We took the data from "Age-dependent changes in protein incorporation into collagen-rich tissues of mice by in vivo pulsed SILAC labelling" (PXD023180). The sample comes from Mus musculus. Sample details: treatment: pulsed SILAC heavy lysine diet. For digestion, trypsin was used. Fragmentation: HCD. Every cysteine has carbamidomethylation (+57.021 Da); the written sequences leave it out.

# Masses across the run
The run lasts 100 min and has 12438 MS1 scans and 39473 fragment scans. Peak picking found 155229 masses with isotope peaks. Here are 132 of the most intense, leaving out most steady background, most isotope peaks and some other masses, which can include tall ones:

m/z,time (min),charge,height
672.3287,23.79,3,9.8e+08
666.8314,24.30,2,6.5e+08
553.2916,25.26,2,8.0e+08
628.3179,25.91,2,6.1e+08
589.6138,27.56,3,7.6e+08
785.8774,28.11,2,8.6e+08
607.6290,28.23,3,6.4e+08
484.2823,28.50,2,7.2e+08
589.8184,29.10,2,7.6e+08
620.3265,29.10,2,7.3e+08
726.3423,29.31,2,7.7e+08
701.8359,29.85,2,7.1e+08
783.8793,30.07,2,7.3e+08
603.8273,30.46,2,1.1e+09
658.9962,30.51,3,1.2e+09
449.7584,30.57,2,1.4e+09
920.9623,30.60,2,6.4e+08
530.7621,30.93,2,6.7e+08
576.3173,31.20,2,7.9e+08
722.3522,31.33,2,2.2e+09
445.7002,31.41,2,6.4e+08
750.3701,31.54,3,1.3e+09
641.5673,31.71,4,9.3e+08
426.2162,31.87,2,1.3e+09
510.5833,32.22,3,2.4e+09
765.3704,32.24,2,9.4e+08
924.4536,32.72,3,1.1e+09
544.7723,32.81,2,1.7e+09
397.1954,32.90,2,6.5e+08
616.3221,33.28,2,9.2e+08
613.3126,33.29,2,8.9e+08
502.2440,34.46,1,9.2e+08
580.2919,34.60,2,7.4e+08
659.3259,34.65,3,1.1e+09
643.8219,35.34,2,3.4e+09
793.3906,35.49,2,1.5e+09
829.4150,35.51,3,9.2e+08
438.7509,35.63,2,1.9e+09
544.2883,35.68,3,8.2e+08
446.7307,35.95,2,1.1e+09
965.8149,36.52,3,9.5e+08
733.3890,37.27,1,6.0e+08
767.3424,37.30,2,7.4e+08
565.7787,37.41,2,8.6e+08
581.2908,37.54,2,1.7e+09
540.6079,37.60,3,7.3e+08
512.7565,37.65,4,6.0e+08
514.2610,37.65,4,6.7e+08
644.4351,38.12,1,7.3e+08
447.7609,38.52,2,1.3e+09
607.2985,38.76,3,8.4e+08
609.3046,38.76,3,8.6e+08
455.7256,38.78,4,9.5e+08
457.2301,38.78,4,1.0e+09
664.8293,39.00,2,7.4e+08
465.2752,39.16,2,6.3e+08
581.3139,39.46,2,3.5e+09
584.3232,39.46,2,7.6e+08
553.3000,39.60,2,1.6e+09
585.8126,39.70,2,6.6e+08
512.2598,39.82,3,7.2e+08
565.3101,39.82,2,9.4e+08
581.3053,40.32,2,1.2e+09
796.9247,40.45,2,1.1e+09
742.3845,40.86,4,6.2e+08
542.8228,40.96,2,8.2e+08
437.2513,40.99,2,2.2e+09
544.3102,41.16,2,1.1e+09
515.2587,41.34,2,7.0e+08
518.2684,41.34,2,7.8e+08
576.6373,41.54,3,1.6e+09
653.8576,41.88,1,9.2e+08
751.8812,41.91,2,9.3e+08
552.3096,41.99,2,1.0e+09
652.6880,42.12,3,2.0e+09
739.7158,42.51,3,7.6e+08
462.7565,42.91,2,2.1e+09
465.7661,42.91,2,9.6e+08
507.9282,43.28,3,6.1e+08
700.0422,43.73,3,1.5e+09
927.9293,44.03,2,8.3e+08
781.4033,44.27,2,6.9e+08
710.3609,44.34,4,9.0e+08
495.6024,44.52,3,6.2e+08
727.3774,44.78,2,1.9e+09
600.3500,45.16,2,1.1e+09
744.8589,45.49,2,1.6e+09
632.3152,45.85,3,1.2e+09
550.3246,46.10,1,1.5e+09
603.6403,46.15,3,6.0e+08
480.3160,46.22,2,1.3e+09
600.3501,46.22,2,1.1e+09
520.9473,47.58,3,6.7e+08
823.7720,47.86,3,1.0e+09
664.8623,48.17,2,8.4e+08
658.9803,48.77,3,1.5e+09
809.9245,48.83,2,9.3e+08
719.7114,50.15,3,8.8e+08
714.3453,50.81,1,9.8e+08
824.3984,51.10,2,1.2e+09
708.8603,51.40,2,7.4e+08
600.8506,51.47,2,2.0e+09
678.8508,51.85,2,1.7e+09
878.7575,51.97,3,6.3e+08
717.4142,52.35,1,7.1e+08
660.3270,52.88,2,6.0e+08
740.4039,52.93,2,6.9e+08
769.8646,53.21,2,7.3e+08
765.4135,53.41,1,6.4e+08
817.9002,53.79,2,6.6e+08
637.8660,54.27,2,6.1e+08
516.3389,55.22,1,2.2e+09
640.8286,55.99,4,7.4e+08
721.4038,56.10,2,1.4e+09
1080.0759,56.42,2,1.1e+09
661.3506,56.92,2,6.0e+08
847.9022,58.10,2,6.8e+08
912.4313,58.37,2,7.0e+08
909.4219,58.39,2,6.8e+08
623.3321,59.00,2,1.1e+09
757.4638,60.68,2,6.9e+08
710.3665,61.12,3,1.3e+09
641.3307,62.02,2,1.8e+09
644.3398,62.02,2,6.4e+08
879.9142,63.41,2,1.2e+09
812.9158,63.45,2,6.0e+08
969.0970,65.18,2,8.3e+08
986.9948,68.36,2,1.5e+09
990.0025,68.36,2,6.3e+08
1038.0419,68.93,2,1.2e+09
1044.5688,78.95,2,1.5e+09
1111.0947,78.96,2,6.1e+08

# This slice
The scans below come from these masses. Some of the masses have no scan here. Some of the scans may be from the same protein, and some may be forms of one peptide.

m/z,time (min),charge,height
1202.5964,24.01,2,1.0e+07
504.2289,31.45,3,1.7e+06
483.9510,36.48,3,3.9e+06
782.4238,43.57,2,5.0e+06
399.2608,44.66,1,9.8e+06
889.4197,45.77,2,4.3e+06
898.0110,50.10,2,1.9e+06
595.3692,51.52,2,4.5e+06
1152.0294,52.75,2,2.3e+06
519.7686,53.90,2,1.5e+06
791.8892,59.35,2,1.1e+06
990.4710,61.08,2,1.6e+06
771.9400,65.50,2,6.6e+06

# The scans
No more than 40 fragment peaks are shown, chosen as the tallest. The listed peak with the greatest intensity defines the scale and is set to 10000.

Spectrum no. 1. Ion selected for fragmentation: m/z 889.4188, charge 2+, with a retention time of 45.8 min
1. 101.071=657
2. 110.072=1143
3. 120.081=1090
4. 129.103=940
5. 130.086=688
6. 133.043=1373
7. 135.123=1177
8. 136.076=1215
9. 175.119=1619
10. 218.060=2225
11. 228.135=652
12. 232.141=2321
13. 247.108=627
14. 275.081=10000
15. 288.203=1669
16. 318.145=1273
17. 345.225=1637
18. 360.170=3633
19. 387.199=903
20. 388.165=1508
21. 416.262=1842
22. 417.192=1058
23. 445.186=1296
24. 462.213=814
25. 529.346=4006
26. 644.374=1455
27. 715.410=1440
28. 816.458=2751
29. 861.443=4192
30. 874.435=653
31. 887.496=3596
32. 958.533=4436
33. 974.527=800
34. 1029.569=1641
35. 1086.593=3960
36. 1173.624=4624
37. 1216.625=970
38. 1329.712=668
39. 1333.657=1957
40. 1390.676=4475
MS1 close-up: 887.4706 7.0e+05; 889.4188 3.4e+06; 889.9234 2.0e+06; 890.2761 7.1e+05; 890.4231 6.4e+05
First choice: CGGLGCSGAAATADLALGR 99%
Assigned peaks: {"y1 +R": 175.119, "y2 +G": 232.141, "y3 +L": 345.225, "y4 +A": 416.262, "y5 +L": 529.346, "y6 +D": 644.374, "y7 +A": 715.410, "y8 +T": 816.458, "y9 +A": 887.496, "y10 +A": 958.533, "y11 +A": 1029.569, "y12 +G": 1086.593, "y13 +S": 1173.624, "y14 +C": 1333.657, "y15 +G": 1390.676, "b2 +CG": 218.060, "b3 +G": 275.081, "b4 +L": 388.165, "b5 +G": 445.186, "a1": 133.043, "a4": 360.170, "a5": 417.192, "int GGL": 228.135}

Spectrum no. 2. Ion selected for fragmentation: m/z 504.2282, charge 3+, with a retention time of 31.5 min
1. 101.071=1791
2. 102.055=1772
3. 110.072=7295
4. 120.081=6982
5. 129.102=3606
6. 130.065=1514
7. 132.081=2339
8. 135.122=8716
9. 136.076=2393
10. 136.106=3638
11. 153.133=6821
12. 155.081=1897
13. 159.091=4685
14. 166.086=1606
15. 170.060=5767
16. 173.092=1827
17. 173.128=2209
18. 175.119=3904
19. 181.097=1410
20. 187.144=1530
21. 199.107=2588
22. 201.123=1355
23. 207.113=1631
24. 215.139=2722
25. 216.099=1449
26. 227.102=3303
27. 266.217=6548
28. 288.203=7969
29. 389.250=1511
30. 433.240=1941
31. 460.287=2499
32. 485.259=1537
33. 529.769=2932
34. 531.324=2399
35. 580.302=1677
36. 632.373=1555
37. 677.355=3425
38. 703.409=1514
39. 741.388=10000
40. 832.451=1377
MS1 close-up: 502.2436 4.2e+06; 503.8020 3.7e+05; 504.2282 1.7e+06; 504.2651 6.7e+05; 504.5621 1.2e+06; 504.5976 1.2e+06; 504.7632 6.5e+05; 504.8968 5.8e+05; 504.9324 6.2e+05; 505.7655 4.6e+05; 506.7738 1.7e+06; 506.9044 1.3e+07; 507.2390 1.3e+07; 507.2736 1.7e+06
First choice: WEYMHSPPENSK[Label:13C(6)] 75%
Assigned peaks: {"y1 +K[Label:13C(6)]": 153.133, "y5": 580.302, "y6 +P": 677.355, "y1-H2O": 135.122, "y1-NH3": 136.106, "imm. E": 102.055, "imm. H": 110.072, "imm. Y": 136.076, "imm. W": 159.091}

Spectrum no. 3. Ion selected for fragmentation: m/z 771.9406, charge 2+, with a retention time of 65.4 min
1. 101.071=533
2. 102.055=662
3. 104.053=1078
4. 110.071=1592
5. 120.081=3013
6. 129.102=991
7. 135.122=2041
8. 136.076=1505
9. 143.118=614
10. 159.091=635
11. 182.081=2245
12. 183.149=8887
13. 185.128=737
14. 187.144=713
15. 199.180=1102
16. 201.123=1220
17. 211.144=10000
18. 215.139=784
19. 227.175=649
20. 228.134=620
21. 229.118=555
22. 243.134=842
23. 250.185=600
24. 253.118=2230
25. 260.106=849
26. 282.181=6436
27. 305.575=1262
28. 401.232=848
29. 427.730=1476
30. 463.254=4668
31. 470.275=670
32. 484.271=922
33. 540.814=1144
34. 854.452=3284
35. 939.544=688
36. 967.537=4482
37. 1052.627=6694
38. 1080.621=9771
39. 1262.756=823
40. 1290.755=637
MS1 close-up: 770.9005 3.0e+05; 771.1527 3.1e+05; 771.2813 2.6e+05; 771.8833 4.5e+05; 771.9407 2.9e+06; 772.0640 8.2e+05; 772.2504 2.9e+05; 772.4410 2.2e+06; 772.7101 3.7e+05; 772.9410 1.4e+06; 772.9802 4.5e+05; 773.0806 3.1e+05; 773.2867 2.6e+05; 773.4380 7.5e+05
First choice: MLRPLNELLPLAY 99%
Assigned peaks: {"y1 +Y": 182.081, "y2 +A": 253.118, "y4 +PL": 463.254, "b3 +MLR": 401.232, "b7": 854.452, "b7²⁺": 427.730, "b8 +L": 967.537, "b8²⁺": 484.271, "b9 +L": 1080.621, "b9²⁺": 540.814, "b11 +PL": 1290.755, "a8": 939.544, "a9": 1052.627, "a11": 1262.756, "int PLA": 282.181, "imm. E": 102.055, "imm. M": 104.053, "imm. Y": 136.076}

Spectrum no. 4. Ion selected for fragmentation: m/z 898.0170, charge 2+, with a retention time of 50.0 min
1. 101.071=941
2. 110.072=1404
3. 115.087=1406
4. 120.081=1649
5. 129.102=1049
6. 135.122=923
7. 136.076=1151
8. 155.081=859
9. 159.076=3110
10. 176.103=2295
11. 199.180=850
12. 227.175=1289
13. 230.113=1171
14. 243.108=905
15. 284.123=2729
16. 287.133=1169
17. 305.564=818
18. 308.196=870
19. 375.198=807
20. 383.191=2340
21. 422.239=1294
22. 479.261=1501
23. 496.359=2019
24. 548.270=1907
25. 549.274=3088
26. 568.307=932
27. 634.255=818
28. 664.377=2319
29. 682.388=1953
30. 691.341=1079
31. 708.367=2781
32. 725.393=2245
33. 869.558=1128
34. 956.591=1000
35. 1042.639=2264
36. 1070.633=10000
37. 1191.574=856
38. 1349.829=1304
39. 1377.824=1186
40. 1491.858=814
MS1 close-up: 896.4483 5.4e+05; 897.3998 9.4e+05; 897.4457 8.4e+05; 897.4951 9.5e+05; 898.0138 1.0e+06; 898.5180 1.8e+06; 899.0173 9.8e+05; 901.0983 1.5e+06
First choice: ILIRPLYSNPPLNGAR[Deamidated] 90%
Assigned peaks: {"y1 +R[Deamidated]": 176.103, "y7": 725.393, "b2 +IL": 227.175, "b4 +IR": 496.359, "b7 +PLY": 869.558, "b8 +S": 956.591, "b9 +N": 1070.633, "b12 +PPL": 1377.824, "b13 +N": 1491.858, "y1-NH3": 159.076, "y2-NH3": 230.113, "y3-NH3": 287.133, "y7-NH3": 708.367, "a2": 199.180, "a9": 1042.639, "a12": 1349.829, "int NGA": 243.108, "int PPL": 308.196, "int NPPL": 422.239, "int PPLNG": 479.261, "imm. Y": 136.076}

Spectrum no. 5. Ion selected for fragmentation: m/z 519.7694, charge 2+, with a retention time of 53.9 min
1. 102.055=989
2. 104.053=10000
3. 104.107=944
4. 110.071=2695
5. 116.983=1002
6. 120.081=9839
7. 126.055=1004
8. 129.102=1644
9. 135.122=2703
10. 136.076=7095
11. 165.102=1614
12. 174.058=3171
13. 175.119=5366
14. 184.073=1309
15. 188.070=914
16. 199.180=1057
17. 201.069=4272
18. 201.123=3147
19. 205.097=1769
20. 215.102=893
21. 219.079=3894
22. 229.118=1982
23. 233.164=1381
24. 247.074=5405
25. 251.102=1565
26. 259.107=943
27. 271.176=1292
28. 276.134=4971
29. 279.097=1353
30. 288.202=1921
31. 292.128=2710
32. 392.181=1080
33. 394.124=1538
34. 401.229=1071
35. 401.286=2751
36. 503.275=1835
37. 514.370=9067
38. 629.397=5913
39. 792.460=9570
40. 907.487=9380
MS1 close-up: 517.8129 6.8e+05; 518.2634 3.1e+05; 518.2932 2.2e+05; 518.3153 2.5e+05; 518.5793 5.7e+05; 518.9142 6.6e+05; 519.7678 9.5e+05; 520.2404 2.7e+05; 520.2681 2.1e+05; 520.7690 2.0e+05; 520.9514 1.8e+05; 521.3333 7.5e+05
First choice: MDYDLLLR 99%
Assigned peaks: {"y1 +R": 175.119, "y2 +L": 288.202, "y3 +L": 401.286, "y4 +L": 514.370, "y5 +D": 629.397, "y6 +Y": 792.460, "y7 +D": 907.487, "b2 +MD": 247.074, "y2-NH3": 271.176, "a2": 219.079, "int DL-CO": 201.123, "int DL": 229.118, "int DY-CO": 251.102, "int DY": 279.097, "int YDL": 392.181, "int DYD": 394.124, "imm. M": 104.053, "imm. Y": 136.076}

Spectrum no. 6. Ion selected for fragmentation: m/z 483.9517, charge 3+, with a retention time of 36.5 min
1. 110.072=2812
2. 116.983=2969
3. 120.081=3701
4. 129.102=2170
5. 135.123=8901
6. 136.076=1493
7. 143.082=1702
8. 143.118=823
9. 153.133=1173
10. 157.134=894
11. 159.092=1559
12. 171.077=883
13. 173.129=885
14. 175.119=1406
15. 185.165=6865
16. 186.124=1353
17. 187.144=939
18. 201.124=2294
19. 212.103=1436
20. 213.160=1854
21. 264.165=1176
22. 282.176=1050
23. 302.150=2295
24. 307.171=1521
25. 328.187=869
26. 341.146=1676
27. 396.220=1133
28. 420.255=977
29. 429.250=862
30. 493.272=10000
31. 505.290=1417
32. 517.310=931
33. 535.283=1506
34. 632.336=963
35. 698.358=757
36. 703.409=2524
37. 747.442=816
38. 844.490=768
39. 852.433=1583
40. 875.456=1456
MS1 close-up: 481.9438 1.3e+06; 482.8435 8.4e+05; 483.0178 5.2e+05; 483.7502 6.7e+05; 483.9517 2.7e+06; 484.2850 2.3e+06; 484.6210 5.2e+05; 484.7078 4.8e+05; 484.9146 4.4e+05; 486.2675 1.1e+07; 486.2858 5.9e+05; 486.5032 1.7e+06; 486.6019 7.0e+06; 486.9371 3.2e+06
First choice: LVDIK[Label:13C(6)]GDPIPNEK[Label:13C(6)] 99%
Assigned peaks: {"y1 +K[Label:13C(6)]": 153.133, "y2 +E": 282.176, "y3 +N": 396.220, "y4 +P": 493.272, "y6 +PI": 703.409, "y8 +GD": 875.456, "y9²⁺ +K[Label:13C(6)]": 505.290, "b2 +LV": 213.160, "b3 +D": 328.187, "b7": 747.442, "b8 +P": 844.490, "y1-H2O": 135.123, "y2-H2O": 264.165, "a2": 185.165, "int K[Label:13C(6)]GD": 307.171, "int PNE": 341.146, "int DIK[Label:13C(6)]G": 420.255}

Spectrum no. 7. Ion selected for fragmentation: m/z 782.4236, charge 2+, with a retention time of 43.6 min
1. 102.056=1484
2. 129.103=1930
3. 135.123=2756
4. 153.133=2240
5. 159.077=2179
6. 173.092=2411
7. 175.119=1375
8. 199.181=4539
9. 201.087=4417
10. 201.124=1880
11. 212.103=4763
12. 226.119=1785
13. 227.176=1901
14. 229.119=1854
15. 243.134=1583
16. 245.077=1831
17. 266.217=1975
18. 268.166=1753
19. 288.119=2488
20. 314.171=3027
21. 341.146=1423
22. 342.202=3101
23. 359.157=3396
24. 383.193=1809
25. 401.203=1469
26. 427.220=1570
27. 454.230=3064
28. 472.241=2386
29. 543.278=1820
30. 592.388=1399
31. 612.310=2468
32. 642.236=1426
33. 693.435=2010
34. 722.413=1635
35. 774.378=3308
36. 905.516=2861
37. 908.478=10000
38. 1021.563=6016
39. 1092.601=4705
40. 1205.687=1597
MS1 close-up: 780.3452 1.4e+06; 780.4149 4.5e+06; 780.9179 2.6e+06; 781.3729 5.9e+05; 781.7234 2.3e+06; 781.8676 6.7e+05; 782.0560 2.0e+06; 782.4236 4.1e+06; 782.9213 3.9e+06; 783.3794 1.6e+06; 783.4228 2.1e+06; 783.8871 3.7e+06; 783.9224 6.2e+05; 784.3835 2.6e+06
First choice: ASAELALGENNEVLK[Label:13C(6)] 99%
Assigned peaks: {"y1 +K[Label:13C(6)]": 153.133, "y2 +L": 266.217, "y6": 722.413, "y8 +GE": 908.478, "y9 +L": 1021.563, "y10 +A": 1092.601, "y11 +L": 1205.687, "b2 +AS": 159.077, "b4 +AE": 359.157, "b5 +L": 472.241, "b6 +A": 543.278, "y1-H2O": 135.123, "b3-H2O": 212.103, "b4-H2O": 341.146, "b5-H2O": 454.230, "int AE-CO": 173.092, "int AE": 201.087, "int EV-CO": 201.124, "int EV": 229.119, "int EL": 243.134, "int SAE": 288.119, "int AEL": 314.171, "int EVL": 342.202, "int SAEL": 401.203, "imm. E": 102.056}

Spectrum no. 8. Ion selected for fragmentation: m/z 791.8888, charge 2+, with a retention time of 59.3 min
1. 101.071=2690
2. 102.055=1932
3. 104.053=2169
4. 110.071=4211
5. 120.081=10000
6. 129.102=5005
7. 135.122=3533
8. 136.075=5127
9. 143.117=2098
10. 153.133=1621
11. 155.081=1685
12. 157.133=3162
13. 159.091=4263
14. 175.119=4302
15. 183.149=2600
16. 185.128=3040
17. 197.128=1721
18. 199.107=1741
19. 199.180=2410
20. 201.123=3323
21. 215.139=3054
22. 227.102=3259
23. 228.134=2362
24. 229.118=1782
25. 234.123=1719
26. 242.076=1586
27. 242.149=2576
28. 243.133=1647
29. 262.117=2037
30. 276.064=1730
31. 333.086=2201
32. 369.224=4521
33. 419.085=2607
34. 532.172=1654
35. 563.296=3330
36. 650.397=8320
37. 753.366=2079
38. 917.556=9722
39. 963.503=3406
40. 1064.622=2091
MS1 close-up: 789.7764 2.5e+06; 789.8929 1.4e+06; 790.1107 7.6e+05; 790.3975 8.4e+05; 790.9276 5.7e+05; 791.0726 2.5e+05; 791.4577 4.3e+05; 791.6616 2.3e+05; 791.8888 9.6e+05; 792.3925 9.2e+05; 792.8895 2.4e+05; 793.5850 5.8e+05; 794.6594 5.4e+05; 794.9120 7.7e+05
First choice: DCGADFPGIPLAPPR 99%
Assigned peaks: {"y1 +R": 175.119, "y3 +PP": 369.224, "y6 +PLA": 650.397, "y9 +PGI": 917.556, "y10 +F": 1064.622, "b2 +DC": 276.064, "b3 +G": 333.086, "imm. F": 120.081}

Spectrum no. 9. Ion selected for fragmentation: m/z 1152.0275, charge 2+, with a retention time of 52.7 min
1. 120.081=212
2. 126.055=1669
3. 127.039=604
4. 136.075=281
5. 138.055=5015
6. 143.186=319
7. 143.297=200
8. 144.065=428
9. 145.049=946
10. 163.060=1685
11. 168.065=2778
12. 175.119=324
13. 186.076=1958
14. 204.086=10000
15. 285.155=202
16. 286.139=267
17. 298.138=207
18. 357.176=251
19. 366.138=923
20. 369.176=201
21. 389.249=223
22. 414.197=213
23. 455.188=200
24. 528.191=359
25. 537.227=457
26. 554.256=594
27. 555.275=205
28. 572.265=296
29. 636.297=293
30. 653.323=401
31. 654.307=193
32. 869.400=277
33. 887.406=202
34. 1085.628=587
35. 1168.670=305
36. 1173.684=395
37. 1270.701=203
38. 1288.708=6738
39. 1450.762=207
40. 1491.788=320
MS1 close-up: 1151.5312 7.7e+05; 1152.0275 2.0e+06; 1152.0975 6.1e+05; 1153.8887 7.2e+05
First choice: DGLALN[Glycan:HexNAc2Hex5]LTLR isolated at M+1 90%
Assigned peaks: {"y1 +R": 175.119, "y3 +TL": 389.249, "b3 +DGL": 286.139, "b4 +A": 357.176, "ox HexNAc fragment": 138.055, "ox HexNAc fragment": 144.065, "ox HexNAc-2H2O": 168.065, "ox HexNAc-H2O": 186.076, "ox HexNAc": 204.086, "ox HexHexNAc": 366.138, "ox Hex2HexNAc": 528.191, "Y0": 1085.628, "Y1": 1288.708, "Y2": 1491.788}

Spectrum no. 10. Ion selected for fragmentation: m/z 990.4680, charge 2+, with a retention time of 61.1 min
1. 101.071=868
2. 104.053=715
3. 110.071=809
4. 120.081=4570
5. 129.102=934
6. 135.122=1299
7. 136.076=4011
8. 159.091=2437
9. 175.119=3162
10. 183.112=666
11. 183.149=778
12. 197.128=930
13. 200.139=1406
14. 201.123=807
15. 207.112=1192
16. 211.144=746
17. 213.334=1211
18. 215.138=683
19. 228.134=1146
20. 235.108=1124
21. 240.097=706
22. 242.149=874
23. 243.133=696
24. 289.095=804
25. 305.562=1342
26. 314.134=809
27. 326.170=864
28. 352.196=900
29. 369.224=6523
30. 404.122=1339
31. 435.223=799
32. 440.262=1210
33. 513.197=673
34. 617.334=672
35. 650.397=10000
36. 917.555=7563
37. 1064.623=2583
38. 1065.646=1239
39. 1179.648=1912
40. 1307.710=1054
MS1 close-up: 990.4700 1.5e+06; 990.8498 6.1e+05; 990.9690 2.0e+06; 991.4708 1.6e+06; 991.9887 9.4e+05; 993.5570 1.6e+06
Relative to scan 8, the neutral mass is about 397.16 Da heavier. The peaks in common include scan 8's y1, y3, y6, y9 and y10.
First choice: FSYDCGADFPGIPLAPPR 99%
Assigned peaks: {"y1 +R": 175.119, "y3 +PP": 369.224, "y4 +A": 440.262, "y6 +PL": 650.397, "y9 +PGI": 917.555, "y10 +F": 1064.623, "y11 +D": 1179.648, "y13 +GA": 1307.710, "b2 +FS": 235.108, "b4 +YD": 513.197, "y3-NH3": 352.196, "y12-NH3²⁺": 617.334, "a2": 207.112, "int IP-CO": 183.149, "int IP": 211.144, "int CGA": 289.095, "int DCGA": 404.122, "imm. F": 120.081, "imm. Y": 136.076}

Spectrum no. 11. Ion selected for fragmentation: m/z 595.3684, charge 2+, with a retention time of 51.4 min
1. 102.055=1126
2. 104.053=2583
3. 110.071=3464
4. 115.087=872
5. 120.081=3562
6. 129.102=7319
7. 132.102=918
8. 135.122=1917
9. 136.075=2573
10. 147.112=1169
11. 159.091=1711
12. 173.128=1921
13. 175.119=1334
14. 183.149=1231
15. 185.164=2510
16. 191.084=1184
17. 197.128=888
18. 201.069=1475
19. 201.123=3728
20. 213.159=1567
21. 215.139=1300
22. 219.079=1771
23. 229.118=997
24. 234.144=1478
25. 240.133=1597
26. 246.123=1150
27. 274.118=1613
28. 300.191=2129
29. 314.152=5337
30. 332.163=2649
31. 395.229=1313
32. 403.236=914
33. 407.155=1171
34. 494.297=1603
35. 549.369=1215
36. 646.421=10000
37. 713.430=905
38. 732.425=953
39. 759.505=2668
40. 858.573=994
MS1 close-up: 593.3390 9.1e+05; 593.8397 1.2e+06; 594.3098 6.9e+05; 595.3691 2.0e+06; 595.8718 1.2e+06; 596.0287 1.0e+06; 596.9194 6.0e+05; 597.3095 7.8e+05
First choice: MSLVLPPTVVK[Label:13C(6)] 99%
Assigned peaks: {"y5": 549.369, "y6 +P": 646.421, "y7 +L": 759.505, "y8 +V": 858.573, "b2 +MS": 219.079, "b3 +L": 332.163, "y1-H2O": 135.122, "b2-H2O": 201.069, "b3-H2O": 314.152, "a2": 191.084, "int SLV": 300.191, "int PPTV": 395.229, "int PPTVV": 494.297, "imm. M": 104.053}

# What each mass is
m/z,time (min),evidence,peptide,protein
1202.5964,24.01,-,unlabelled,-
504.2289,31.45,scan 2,WEYMHSPPENSK[Label:13C(6)] (uncertain),"Cpox, if the peptide is right"
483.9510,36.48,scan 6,LVDIK[Label:13C(6)]GDPIPNEK[Label:13C(6)],Mug1
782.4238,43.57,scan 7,ASAELALGENNEVLK[Label:13C(6)],Got2
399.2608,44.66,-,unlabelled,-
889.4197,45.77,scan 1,CGGLGCSGAAATADLALGR,Lamb2
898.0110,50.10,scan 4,ILIRPLYSNPPLNGAR[Deamidated],Got2
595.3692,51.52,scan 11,MSLVLPPTVVK[Label:13C(6)],Mug1 (or a close relative)
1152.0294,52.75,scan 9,DGLALN[Glycan:HexNAc2Hex5]LTLR isolated at M+1,Lamb2
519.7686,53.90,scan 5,MDYDLLLR,Lamb2
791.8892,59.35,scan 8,DCGADFPGIPLAPPR,Lamb2
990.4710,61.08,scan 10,FSYDCGADFPGIPLAPPR,Lamb2
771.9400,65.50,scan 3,MLRPLNELLPLAY,Mug1

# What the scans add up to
- Scans 1, 5, 8, 9 and 10: 5 peptides of Laminin subunit beta-2 (Lamb2, Q61292). These scans cover residues 181-198, 622-629, 1304-1313 and 1438-1456 of its 1799 residues.
- Scans 3, 6 and 11: 3 peptides of Murinoglobulin-1 (Mug1, P28665). These scans cover residues 154-166, 361-373 and 933-943 of its 1476 residues. 1 of the peptides could also come from a close relative.
- Scans 4 and 7: 2 peptides of Aspartate aminotransferase, mitochondrial (Got2, P05202). These scans cover residues 108-122 and 310-325 of its 430 residues.